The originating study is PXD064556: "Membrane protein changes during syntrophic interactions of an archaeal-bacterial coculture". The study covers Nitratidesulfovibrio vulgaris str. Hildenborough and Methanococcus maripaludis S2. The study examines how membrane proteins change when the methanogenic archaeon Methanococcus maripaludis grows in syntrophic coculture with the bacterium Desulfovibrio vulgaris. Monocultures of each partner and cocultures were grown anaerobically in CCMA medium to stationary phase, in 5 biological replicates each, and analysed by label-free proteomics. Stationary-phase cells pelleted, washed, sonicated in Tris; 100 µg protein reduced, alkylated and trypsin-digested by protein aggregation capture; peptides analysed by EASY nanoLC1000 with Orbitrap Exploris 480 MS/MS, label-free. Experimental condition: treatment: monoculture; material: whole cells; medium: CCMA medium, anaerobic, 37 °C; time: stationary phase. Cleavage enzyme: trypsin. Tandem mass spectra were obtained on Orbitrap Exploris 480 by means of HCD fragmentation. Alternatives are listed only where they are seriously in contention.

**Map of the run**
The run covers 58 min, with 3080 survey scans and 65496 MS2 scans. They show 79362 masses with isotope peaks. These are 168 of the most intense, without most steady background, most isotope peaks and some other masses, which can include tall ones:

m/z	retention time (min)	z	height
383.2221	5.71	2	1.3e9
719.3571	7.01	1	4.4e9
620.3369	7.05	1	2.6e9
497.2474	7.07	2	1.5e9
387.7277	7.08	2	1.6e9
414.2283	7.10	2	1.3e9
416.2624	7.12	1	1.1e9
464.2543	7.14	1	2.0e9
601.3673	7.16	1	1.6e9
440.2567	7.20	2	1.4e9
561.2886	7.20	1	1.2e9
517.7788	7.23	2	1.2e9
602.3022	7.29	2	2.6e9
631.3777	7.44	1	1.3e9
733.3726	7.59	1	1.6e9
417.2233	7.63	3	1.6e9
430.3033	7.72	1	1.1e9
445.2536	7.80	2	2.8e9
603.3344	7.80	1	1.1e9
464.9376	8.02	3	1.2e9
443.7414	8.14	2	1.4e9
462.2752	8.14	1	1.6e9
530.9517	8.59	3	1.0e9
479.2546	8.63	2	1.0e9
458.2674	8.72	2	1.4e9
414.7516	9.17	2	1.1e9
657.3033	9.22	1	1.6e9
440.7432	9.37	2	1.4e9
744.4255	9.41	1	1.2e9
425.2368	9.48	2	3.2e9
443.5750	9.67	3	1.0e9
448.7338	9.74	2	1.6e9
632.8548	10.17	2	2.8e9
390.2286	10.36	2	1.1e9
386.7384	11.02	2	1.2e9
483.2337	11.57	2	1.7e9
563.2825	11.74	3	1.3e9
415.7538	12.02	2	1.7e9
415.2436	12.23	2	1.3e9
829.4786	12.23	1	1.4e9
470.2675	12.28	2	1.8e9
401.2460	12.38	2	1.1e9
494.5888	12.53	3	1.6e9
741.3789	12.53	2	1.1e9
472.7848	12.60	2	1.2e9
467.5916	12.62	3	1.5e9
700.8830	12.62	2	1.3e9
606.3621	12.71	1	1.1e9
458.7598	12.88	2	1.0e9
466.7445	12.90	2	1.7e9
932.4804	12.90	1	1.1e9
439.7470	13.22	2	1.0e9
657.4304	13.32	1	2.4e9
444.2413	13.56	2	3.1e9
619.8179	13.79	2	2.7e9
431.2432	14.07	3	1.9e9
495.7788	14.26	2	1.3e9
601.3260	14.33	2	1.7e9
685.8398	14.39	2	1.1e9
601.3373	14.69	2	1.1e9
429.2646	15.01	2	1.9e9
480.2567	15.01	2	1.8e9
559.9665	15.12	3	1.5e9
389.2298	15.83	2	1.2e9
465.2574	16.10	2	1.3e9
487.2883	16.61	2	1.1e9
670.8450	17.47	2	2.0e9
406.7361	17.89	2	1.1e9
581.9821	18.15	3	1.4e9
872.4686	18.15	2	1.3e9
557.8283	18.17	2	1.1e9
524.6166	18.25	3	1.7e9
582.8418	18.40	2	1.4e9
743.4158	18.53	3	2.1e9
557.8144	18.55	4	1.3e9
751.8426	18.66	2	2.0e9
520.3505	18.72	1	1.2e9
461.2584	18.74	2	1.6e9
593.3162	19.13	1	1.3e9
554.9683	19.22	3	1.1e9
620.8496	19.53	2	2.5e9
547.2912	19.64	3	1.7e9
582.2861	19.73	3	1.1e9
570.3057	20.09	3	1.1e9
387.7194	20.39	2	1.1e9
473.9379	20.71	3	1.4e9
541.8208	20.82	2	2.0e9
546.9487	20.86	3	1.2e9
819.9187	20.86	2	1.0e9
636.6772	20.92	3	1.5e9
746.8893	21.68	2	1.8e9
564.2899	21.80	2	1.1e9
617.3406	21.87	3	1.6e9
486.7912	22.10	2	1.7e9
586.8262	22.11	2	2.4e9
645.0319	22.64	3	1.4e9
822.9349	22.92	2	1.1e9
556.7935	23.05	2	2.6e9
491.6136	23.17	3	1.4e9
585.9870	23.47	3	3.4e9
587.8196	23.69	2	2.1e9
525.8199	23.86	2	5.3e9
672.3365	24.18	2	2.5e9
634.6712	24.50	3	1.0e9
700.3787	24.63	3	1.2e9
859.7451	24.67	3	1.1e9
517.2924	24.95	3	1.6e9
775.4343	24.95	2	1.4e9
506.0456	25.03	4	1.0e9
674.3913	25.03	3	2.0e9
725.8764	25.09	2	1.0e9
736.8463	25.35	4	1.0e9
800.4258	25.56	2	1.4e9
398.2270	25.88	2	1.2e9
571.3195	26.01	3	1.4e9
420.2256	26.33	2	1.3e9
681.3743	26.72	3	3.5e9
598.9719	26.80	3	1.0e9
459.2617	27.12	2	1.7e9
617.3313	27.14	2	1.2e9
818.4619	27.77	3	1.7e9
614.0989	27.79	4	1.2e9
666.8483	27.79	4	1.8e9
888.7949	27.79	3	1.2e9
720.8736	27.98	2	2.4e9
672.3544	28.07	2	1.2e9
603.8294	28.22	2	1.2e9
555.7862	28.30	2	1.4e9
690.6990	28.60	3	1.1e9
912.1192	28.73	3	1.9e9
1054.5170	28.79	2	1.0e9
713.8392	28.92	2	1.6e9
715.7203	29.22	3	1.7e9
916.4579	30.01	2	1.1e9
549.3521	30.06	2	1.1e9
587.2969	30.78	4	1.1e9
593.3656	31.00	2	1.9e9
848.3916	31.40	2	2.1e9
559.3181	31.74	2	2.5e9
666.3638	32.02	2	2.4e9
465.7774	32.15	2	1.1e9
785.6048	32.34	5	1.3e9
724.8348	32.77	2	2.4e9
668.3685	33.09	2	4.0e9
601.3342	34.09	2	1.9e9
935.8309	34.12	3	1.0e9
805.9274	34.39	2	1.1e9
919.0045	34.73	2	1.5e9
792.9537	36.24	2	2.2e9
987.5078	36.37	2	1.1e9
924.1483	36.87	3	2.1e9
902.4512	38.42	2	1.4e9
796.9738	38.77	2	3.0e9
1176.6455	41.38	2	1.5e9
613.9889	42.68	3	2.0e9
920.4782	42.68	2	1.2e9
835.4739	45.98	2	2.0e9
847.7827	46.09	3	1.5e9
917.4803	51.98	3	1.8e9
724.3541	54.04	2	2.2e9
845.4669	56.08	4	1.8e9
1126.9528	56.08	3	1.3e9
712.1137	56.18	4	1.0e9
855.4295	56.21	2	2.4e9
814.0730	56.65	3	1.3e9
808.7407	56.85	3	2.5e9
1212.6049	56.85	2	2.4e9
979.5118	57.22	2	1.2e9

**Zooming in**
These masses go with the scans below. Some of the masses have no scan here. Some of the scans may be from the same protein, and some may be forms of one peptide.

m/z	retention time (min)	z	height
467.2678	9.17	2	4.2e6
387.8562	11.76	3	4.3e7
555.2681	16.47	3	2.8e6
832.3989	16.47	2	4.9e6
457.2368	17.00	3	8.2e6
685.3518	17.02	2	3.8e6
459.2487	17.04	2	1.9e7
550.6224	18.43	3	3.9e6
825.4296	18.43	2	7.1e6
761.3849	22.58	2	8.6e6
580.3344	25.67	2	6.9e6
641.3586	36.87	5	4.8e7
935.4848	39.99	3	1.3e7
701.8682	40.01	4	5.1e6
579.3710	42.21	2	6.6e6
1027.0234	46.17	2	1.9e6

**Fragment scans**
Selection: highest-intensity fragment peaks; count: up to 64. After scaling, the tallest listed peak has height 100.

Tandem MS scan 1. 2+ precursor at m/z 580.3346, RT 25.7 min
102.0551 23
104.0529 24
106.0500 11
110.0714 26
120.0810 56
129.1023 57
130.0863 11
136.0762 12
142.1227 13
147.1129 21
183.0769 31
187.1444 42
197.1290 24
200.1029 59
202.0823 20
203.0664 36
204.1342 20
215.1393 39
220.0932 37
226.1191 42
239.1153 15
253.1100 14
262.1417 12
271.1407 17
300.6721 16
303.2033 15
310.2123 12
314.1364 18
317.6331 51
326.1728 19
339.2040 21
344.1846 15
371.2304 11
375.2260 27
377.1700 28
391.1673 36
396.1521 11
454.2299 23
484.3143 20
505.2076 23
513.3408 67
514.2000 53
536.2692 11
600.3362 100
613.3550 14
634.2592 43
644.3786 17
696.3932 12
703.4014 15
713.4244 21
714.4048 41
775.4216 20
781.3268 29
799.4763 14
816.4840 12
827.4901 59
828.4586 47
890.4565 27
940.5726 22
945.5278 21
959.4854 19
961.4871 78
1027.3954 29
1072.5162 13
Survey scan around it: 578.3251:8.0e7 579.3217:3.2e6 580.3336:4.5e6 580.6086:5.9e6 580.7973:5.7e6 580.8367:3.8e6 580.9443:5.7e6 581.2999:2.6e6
Peak assignments:
y1 +S 106.0500
y2 +N 220.0932
y6 703.4014
y7 +I 816.4840
y8 +E 945.5278
b2 +LT 215.1393
b3 +E 344.1846
b6 +IKE 714.4048
b7 +I 827.4901
b8 +I 940.5726
y2-H2O 202.0823
y2-NH3 203.0664
b2-H2O 197.1290
b3-H2O 326.1728
b6-H2O 696.3932
a2 187.1444
internal EIK 371.2304
internal IKEI 484.3143
imm(E) 102.0551
Matches:
1) LTEIKEIINS [almost certain]
Source protein: Phosphoglucomutase/phosphomannomutase (manB, Q6LXH9)
Probably mixed in: HTHEEFMDLPQIDK [z=3] - y1 147.1129, b2 239.1153, y2 262.1417, y3 375.2260, y5 600.3362, b5 634.2592, y6 713.4244, b6 781.3268, y8 959.4854, b8 1027.3954

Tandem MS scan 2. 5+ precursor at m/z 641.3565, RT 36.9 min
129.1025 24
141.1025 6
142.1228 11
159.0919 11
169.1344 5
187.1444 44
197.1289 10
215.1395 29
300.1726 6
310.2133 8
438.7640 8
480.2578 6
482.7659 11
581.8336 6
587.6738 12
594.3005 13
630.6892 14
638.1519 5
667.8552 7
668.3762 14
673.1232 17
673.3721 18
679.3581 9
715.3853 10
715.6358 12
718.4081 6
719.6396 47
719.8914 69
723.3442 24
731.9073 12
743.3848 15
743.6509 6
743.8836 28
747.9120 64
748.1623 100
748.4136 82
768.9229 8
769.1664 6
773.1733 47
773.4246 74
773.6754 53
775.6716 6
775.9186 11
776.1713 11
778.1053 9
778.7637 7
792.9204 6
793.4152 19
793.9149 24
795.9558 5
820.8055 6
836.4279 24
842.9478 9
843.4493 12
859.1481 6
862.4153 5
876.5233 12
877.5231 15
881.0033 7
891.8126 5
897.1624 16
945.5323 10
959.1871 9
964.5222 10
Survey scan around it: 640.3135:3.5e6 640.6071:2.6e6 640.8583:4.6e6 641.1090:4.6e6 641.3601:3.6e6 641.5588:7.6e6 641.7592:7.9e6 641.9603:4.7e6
Peak assignments: -
Matches: unidentified

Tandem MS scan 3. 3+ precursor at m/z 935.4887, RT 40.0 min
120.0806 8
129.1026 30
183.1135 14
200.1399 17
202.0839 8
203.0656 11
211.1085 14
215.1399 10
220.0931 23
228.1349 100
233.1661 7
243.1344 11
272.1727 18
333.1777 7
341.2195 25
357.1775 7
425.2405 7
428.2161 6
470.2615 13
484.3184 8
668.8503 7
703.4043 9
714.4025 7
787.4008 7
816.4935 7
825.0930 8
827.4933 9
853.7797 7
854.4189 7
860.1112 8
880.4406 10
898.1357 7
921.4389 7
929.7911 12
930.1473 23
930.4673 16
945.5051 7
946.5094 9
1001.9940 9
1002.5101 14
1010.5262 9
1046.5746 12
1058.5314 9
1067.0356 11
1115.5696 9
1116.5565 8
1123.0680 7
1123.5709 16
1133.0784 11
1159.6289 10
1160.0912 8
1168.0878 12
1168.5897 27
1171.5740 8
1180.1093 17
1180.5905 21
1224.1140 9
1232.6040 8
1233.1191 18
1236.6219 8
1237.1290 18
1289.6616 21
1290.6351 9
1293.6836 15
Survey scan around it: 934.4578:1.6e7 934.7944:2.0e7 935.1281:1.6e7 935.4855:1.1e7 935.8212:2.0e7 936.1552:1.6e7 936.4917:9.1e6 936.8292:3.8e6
Compared with scan 1, the neutral mass is about 1644.79 Da heavier. Recurring here: scan 1's y2, y6 and y7.
Peak assignments:
y2 +NS 220.0931
y3 +I 333.1777
y6 +KEI 703.4043
y7 +I 816.4935
y9 +TE 1046.5746
y17^2 1010.5262
y20^2 +AED 1168.0878
y21^2 +E 1232.6040
b2 +LN 228.1349
b3 +L 341.2195
b4 +E 470.2615
b16^2 930.4673
b19^2 +EIK 1115.5696
b20^2 +E 1180.1093
b21^2 +I 1236.6219
y2-H2O 202.0839
y2-NH3 203.0656
y19-H2O^2 1123.5709
y21-NH3^2 1224.1140
b2-NH3 211.1085
b16-H2O^2 921.4389
b20-NH3^2 1171.5740
a2 200.1399
prec-NH3^3 929.7911
internal LT 215.1399
internal LE 243.1344
internal NLE 357.1775
internal NLEA 428.2161
y20^2+i 1168.5897
b21^2+i 1237.1290
Matches:
1) LNLEAEDEKTMNEKLTEIKEIINS [almost certain]
Source protein: Phosphoglucomutase/phosphomannomutase (manB, Q6LXH9)

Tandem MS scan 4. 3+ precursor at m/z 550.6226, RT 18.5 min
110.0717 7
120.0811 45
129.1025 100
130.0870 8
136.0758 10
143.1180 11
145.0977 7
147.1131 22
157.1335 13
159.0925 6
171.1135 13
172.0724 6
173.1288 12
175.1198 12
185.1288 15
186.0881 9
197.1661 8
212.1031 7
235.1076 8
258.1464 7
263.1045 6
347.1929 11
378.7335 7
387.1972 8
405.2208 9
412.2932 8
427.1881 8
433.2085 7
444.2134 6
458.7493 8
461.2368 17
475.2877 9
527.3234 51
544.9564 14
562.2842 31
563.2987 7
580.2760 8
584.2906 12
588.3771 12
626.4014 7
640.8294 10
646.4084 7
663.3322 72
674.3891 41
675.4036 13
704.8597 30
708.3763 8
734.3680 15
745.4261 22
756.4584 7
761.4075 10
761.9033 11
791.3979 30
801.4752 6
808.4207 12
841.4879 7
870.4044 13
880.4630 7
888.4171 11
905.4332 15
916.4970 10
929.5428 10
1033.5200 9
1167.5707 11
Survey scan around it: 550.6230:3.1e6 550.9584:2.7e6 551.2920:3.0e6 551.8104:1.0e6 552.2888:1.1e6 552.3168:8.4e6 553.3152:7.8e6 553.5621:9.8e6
Peak assignments:
y1 +K 147.1131
y3 +AE 347.1929
y4 +N 461.2368
y5 +T 562.2842
y6 +T 663.3322
y7 +A 734.3680
y8 +G 791.3979
y9 +N 905.4332
b4 412.2932
b5 +D 527.3234
b6 +F 674.3891
b7 +A 745.4261
b9 +NG 916.4970
b9^2 458.7493
y1-H2O 129.1025
y1-NH3 130.0870
y2-H2O 258.1464
y4-NH3 444.2134
y8-H2O^2 387.1972
internal AV-CO 143.1180
internal IA-CO 157.1335
internal AV 171.1135
internal NG 172.0724
internal IA 185.1288
internal AN 186.0881
internal DF-CO 235.1076
internal DF 263.1045
internal AVDF 433.2085
imm(F) 120.0811
Matches:
1) KIAVDFANGATTNAEK [almost certain]
Source protein: Phosphoglucomutase/phosphomannomutase (manB, Q6LXH9)

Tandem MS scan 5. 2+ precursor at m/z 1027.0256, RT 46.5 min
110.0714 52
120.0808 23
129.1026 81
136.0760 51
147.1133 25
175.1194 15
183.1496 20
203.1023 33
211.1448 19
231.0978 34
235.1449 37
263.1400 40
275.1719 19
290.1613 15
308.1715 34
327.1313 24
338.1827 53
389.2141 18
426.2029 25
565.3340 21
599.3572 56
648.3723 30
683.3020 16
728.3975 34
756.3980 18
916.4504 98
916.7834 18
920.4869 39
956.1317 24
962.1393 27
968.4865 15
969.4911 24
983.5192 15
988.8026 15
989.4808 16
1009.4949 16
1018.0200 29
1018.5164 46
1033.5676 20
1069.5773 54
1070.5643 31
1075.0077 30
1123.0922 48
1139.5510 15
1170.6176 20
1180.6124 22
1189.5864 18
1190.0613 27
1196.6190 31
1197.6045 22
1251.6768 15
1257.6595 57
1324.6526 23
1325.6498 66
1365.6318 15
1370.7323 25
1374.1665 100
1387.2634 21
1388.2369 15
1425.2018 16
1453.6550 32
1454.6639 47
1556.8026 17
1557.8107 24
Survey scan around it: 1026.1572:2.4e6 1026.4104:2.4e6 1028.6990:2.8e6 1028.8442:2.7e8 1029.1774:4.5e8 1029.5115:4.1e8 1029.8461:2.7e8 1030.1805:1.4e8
Peak assignments:
y1 +K 147.1133
y5 565.3340
y6 +Y 728.3975
y9 +PLM 1069.5773
y10 +T 1170.6176
y11 +S 1257.6595
y12 +I 1370.7323
y14 +GE 1556.8026
b2 +VY 263.1400
b3 +Y 426.2029
b6 +AGE 683.3020
b12 1325.6498
y1-H2O 129.1026
y17-H2O^2 968.4865
a2 235.1449
prec-H2O^2 1018.0200
prec-NH3^2 1018.5164
imm(F) 120.0808
imm(Y) 136.0760
y14+i 1557.8107
Matches:
1) VYYAGEISTPLMYFGTLK [almost certain]
Source protein: Phosphoglucomutase/phosphomannomutase (manB, Q6LXH9)

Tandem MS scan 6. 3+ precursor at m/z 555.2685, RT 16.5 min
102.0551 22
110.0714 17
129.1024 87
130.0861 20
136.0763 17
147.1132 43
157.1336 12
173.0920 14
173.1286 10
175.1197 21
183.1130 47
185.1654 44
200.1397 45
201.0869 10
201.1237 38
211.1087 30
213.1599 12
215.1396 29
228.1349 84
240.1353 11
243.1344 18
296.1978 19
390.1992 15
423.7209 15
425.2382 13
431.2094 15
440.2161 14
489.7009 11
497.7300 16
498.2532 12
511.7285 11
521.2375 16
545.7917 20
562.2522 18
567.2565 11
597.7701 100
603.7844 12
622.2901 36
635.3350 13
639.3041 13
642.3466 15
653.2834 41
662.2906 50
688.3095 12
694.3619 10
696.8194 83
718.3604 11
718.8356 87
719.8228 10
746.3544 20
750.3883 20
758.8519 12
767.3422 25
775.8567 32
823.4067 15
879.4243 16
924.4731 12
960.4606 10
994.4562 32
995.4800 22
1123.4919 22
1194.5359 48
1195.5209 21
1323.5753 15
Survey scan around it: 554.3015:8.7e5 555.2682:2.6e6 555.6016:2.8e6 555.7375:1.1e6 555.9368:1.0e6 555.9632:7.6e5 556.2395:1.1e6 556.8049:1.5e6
Peak assignments:
y1 +K 147.1132
y3 +NE 390.1992
y4 +M 521.2375
y5 +T 622.2901
y6 +K 750.3883
y7 +E 879.4243
y7^2 440.2161
y8 +D 994.4562
y8^2 497.7300
y9 +E 1123.4919
y9^2 562.2522
y10 +A 1194.5359
y10^2 597.7701
y11 +E 1323.5753
y11^2 662.2906
y12^2 +L 718.8356
y13^2 +N 775.8567
b2 +LN 228.1349
y1-H2O 129.1024
y1-NH3 130.0861
y7-H2O^2 431.2094
y11-H2O^2 653.2834
b2-NH3 211.1087
a2 200.1397
internal EA-CO 173.0920
internal EA 201.0869
internal LE-CO 215.1396
internal LE 243.1344
imm(E) 102.0551
Matches:
1) LNLEAEDEKTMNEK [almost certain]
Source protein: Phosphoglucomutase/phosphomannomutase (manB, Q6LXH9)

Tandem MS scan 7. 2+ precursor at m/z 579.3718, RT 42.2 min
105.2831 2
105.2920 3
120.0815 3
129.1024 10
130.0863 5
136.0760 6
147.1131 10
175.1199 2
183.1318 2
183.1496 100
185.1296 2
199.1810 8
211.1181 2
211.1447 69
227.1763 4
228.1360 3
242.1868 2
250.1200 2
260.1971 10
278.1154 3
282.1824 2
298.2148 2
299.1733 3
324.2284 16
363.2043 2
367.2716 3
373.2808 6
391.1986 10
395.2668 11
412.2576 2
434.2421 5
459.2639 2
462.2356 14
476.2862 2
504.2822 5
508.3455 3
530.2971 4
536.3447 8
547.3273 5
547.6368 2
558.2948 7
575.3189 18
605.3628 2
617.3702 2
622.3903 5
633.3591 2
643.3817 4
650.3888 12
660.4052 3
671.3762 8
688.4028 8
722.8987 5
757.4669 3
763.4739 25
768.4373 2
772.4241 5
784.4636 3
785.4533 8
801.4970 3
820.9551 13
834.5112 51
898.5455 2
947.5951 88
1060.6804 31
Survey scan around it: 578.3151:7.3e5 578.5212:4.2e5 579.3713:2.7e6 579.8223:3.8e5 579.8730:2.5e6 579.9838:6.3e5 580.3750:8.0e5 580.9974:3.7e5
Peak assignments:
y1 +K 147.1131
y2 +L 260.1971
y3 +I 373.2808
y4 +Y 536.3447
y5 +N 650.3888
y6 +L 763.4739
y7 +A 834.5112
y8 +L 947.5951
y9 +L 1060.6804
b2 +PL 211.1447
b3 +L 324.2284
b4 +A 395.2668
b5 +L 508.3455
b6 +N 622.3903
b7 +Y 785.4533
b8 +I 898.5455
y1-H2O 129.1024
y1-NH3 130.0863
y2-H2O 242.1868
y5-NH3 633.3591
b6-NH3 605.3628
b7-NH3 768.4373
a2 183.1496
a4 367.2716
a7 757.4669
internal LA 185.1296
internal LL-CO 199.1810
internal LL 227.1763
internal LN 228.1360
internal NY-CO 250.1200
internal NY 278.1154
internal LLA 298.2148
internal ALN 299.1733
internal LNY 391.1986
internal LALN 412.2576
internal ALNY 462.2356
internal LNYI 504.2822
imm(Y) 136.0760
Matches:
1) PLLALNYILK [almost certain]
Source protein: Phosphoglucomutase/phosphomannomutase (manB, Q6LXH9)

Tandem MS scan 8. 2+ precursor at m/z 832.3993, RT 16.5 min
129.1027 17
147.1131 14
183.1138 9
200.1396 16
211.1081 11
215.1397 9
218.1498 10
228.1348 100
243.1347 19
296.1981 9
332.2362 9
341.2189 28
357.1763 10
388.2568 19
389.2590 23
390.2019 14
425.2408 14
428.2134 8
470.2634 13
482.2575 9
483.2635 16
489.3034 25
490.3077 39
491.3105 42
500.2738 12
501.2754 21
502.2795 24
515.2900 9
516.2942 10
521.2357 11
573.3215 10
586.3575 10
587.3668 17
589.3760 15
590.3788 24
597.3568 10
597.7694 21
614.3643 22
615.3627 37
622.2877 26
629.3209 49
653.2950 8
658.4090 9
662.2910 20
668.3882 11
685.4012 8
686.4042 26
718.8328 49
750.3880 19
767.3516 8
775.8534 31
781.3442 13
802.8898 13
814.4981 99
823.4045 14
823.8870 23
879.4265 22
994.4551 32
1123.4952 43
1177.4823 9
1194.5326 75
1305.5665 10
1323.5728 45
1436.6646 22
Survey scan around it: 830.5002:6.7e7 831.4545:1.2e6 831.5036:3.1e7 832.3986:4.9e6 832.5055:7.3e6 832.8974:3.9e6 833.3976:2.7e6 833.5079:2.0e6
Same neutral mass as scan 6, in a different charge state and at about the same time. The peaks in common include scan 6's y8, y9, y10, y10^2, y11, y11^2, y12^2 and y13^2.
Peak assignments:
y1 +K 147.1131
y3 +NE 390.2019
y4 +M 521.2357
y5 +T 622.2877
y6 +K 750.3880
y7 +E 879.4265
y8 +D 994.4551
y9 +E 1123.4952
y10 +A 1194.5326
y10^2 597.7694
y11 +E 1323.5728
y11^2 662.2910
y12 +L 1436.6646
y12^2 718.8328
y13^2 +N 775.8534
b2 +LN 228.1348
b3 +L 341.2189
b4 +E 470.2634
y1-H2O 129.1027
y11-H2O 1305.5665
b2-NH3 211.1081
b7-H2O 767.3516
a2 200.1396
prec-NH3^2 823.8870
internal LE-CO 215.1397
internal LE 243.1347
internal NLE 357.1763
internal NLEA 428.2134
Matches:
1) LNLEAEDEKTMNEK [almost certain]
Source protein: Phosphoglucomutase/phosphomannomutase (manB, Q6LXH9)

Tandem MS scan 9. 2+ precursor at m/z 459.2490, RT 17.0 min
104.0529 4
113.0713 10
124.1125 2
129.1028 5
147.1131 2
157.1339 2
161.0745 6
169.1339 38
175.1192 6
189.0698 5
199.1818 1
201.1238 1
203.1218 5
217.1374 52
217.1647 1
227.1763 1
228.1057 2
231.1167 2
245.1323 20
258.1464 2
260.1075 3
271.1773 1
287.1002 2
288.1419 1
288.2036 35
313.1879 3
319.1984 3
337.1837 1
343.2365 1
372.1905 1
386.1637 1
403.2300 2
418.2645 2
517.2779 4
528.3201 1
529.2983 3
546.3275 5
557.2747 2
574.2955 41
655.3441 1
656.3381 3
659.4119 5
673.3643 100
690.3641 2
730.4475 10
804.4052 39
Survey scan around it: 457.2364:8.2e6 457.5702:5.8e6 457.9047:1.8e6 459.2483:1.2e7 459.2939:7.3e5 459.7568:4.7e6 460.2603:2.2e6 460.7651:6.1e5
Peak assignments:
y1 +R 175.1192
y2 +I 288.2036
y3 +D 403.2300
y4 +N 517.2779
y5 +G 574.2955
y6 +V 673.3643
y6^2 337.1837
y7 +M 804.4052
b2 +IM 245.1323
y2-NH3 271.1773
y5-NH3 557.2747
y6-NH3 656.3381
a2 217.1374
internal MV-CO 203.1218
internal MV 231.1167
internal GND 287.1002
imm(M) 104.0529
Matches:
1) IMVGNDIR [almost certain]
Source protein: Phosphoglucomutase/phosphomannomutase (manB, Q6LXH9)

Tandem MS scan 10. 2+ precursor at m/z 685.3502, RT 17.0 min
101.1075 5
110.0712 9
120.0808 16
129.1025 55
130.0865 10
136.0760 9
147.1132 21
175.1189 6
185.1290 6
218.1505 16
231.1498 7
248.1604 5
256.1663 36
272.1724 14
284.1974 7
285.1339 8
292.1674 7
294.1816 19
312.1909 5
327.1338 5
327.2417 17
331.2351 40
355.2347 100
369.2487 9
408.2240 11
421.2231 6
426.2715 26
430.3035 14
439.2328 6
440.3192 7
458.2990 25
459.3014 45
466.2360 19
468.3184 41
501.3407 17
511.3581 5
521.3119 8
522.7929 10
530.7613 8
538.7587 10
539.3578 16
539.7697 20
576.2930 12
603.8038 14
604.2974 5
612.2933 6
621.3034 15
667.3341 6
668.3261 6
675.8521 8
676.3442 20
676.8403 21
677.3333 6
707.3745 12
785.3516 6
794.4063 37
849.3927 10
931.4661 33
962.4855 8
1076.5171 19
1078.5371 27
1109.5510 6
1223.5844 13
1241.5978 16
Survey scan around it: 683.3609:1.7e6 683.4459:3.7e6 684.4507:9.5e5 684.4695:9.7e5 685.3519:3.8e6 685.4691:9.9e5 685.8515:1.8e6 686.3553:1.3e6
Peak assignments:
y1 +K 147.1132
y2 +F 294.1816
y3 +N 408.2240
y4 +I 521.3119
y6 +GE 707.3745
y7 +S 794.4063
y8 +H 931.4661
y8^2 466.2360
y9 +F 1078.5371
y9^2 539.7697
y10 +Y 1241.5978
y10^2 621.3034
b2 +KY 292.1674
b3 +F 439.2328
b4 +H 576.2930
b7 +SGE 849.3927
b8 +I 962.4855
b9 +N 1076.5171
b9^2 538.7587
b10 +F 1223.5844
b10^2 612.2933
y1-H2O 129.1025
y1-NH3 130.0865
y9-H2O^2 530.7613
b3-H2O 421.2231
a1 101.1075
prec-H2O^2 676.3442
prec-NH3^2 676.8403
internal FH 285.1339
imm(H) 110.0712
imm(F) 120.0808
imm(Y) 136.0760
Matches:
1) KYFHSGEINFK [almost certain]
Source protein: Phosphoglucomutase/phosphomannomutase (manB, Q6LXH9)

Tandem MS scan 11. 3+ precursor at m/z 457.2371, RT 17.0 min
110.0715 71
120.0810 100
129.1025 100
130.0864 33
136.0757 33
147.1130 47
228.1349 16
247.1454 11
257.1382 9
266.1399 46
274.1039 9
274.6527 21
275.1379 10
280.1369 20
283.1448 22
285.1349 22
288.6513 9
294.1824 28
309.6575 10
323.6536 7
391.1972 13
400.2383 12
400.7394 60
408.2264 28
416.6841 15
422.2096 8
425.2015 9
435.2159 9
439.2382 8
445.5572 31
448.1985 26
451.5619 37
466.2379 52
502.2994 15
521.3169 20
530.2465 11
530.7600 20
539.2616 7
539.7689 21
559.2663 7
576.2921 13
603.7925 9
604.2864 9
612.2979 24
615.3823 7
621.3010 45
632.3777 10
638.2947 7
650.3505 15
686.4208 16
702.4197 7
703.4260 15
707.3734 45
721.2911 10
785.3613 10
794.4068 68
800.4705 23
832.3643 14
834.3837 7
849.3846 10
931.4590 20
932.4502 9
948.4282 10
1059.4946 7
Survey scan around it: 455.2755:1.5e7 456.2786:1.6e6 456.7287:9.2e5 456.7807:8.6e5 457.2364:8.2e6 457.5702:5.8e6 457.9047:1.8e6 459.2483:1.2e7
Same neutral mass as scan 10, in a different charge state and at about the same time. The peaks in common include that scan's y3, y4, y6, y7, y8, y8^2, y9^2 and y10^2.
Peak assignments:
y1 +K 147.1130
y2 +F 294.1824
y3 +N 408.2264
y4 +I 521.3169
y5 +E 650.3505
y6 +G 707.3734
y7 +S 794.4068
y8 +H 931.4590
y8^2 466.2379
y9^2 +F 539.7689
y10^2 +Y 621.3010
b3 +KYF 439.2382
b4 +H 576.2921
b4^2 288.6513
b7 +SGE 849.3846
b7^2 425.2015
b10^2 +INF 612.2979
y1-H2O 129.1025
y1-NH3 130.0864
y3-NH3 391.1972
y9-H2O^2 530.7600
b2-NH3 275.1379
b3-NH3 422.2096
b4-NH3 559.2663
b4-NH3^2 280.1369
b5-NH3^2 323.6536
b7-NH3 832.3643
b7-NH3^2 416.6841
b9-NH3 1059.4946
b9-NH3^2 530.2465
b10-NH3^2 603.7925
prec-NH3^3 451.5619
internal IN 228.1349
internal FH-CO 257.1382
internal SGE 274.1039
internal FH 285.1349
internal YFH 448.1985
imm(H) 110.0715
imm(F) 120.0810
imm(Y) 136.0757
Matches:
1) KYFHSGEINFK [almost certain]
Source protein: Phosphoglucomutase/phosphomannomutase (manB, Q6LXH9)

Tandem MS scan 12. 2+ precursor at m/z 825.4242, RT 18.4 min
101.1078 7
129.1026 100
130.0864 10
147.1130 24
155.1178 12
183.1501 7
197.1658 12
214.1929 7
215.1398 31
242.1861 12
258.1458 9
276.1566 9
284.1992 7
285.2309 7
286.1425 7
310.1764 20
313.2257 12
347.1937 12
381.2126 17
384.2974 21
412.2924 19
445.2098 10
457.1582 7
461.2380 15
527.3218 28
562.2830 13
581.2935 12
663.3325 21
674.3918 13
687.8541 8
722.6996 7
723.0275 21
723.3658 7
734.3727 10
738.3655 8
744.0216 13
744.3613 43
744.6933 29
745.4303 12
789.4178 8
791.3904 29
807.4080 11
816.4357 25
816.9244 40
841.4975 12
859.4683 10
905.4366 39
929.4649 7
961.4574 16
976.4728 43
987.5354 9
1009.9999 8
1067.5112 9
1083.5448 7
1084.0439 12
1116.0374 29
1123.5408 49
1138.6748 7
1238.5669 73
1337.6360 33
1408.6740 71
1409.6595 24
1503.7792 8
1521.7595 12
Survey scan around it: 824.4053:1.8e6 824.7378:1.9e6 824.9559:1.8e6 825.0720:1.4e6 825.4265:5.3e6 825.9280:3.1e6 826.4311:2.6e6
Same neutral mass as scan 4, at another charge and at about the same time. The peaks in common include scan 4's y1, y3, y4, y5, y6, y7, y8 and y9.
Peak assignments:
y1 +K 147.1130
y2 +E 276.1566
y3 +A 347.1937
y4 +N 461.2380
y5 +T 562.2830
y6 +T 663.3325
y7 +A 734.3727
y8 +G 791.3904
y9 +N 905.4366
y10 +A 976.4728
y11 +F 1123.5408
y12 +D 1238.5669
y13 +V 1337.6360
y14 +A 1408.6740
y15 +I 1521.7595
b2 +KI 242.1861
b3 +A 313.2257
b4 +V 412.2924
b5 +D 527.3218
b6 +F 674.3918
b7 +A 745.4303
b8 +N 859.4683
b10 +GA 987.5354
b14^2 687.8541
y1-H2O 129.1026
y1-NH3 130.0864
y2-H2O 258.1458
a1 101.1078
a2 214.1929
a3 285.2309
a4 384.2974
prec-NH3^2 816.9244
internal IAV 284.1992
internal AVD 286.1425
Matches:
1) KIAVDFANGATTNAEK [highly likely]
Source protein: Phosphoglucomutase/phosphomannomutase (manB, Q6LXH9)

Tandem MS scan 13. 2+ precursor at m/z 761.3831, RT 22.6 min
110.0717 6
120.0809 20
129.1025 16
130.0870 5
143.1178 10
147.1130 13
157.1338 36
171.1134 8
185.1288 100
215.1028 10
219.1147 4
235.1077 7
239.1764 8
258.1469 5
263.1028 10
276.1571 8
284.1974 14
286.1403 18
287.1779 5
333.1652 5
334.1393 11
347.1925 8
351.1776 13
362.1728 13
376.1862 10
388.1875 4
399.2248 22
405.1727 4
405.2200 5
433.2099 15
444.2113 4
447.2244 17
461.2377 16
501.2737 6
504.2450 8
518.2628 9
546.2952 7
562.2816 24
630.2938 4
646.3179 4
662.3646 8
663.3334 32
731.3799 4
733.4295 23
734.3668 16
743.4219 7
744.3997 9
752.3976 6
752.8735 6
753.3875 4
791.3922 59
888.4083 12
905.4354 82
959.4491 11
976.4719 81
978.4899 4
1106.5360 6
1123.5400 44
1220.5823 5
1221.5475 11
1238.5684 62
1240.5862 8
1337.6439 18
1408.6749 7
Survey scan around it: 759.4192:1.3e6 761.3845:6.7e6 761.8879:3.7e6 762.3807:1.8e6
Relative to scan 12, the neutral mass is about 128.08 Da lighter. Recurring here: that scan's y7, y8, y9, y10, y11, y12, y13 and y14. Shifted by that mass: scan 12's b8 to 731.3799 (b7 here).
Peak assignments:
y1 +K 147.1130
y2 +E 276.1571
y3 +A 347.1925
y4 +N 461.2377
y5 +T 562.2816
y6 +T 663.3334
y7 +A 734.3668
y8 +G 791.3922
y9 +N 905.4354
y10 +A 976.4719
y11 +F 1123.5400
y12 +D 1238.5684
y13 +V 1337.6439
y14 +A 1408.6749
b2 +IA 185.1288
b3 +V 284.1974
b4 +D 399.2248
b5 +F 546.2952
b7 +AN 731.3799
y1-H2O 129.1025
y1-NH3 130.0870
y2-H2O 258.1469
y4-NH3 444.2113
y9-NH3 888.4083
y10-NH3 959.4491
y12-NH3 1221.5475
a2 157.1338
prec-NH3^2 752.8735
internal AV-CO 143.1178
internal AV 171.1134
internal VD 215.1028
internal FA 219.1147
internal DF-CO 235.1077
internal DF 263.1028
internal AVD 286.1403
internal DFA 334.1393
internal VDF 362.1728
internal AVDF 433.2099
imm(F) 120.0809
Matches:
1) IAVDFANGATTNAEK [almost certain]
Source protein: Phosphoglucomutase/phosphomannomutase (manB, Q6LXH9)

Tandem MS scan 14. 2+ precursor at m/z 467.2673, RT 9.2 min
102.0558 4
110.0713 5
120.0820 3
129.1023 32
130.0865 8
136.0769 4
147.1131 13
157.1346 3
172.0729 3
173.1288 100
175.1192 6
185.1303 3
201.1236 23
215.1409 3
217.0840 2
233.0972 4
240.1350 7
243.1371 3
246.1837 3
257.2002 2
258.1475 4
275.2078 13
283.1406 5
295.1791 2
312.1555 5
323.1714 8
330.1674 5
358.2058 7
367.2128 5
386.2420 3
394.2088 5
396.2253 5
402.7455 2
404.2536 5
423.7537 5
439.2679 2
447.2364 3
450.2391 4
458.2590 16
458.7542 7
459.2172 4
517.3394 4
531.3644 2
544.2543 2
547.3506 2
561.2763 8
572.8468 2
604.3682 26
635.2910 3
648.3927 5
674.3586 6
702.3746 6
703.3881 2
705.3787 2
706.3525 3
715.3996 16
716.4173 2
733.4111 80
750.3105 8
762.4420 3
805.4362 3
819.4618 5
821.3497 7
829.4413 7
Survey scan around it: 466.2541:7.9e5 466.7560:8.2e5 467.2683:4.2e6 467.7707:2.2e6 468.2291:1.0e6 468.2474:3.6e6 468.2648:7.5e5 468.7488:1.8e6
Peak assignments:
y1 +K 147.1131
y2 +K 275.2078
y3 +E 404.2536
y4 +I 517.3394
y5 +S 604.3682
y6 +E 733.4111
y6^2 367.2128
y7^2 +I 423.7537
b2 +SI 201.1236
b3 +E 330.1674
b7^2 394.2088
y1-H2O 129.1023
y1-NH3 130.0865
y2-H2O 257.2002
y3-H2O 386.2420
y6-H2O 715.3996
y6-H2O^2 358.2058
b3-H2O 312.1555
a2 173.1288
prec-H2O^2 458.2590
prec-NH3^2 458.7542
internal ES 217.0840
internal EK-H2O 240.1350
internal EK 258.1475
imm(E) 102.0558
Matches:
1) SIESIEKK [almost certain]
Source protein: Phosphoglucomutase/phosphomannomutase (manB, Q6LXH9)

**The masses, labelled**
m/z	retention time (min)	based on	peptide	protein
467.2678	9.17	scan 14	SIESIEKK	manB
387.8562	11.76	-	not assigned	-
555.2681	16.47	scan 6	LNLEAEDEKTMNEK	manB
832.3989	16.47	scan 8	LNLEAEDEKTMNEK	manB
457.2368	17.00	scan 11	KYFHSGEINFK	manB
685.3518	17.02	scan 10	KYFHSGEINFK	manB
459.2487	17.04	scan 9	IMVGNDIR	manB
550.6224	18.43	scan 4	KIAVDFANGATTNAEK	manB
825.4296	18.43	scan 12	KIAVDFANGATTNAEK	manB
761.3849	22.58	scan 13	IAVDFANGATTNAEK	manB
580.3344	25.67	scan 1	LTEIKEIINS	manB
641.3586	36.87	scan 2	not assigned	-
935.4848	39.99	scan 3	LNLEAEDEKTMNEKLTEIKEIINS	manB
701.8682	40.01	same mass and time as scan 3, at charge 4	LNLEAEDEKTMNEKLTEIKEIINS	manB
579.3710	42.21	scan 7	PLLALNYILK	manB
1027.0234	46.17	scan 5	VYYAGEISTPLMYFGTLK	manB

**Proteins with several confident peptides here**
- Scans 1, 3, 4, 5, 6, 7, 8, 9, 10, 11, 12, 13 and 14: 10 peptides of Phosphoglucomutase/phosphomannomutase (manB, Q6LXH9). These scans cover residues 35-42, 62-79, 162-177, 328-337, 355-365, 372-379 and 414-437 of its 437 residues.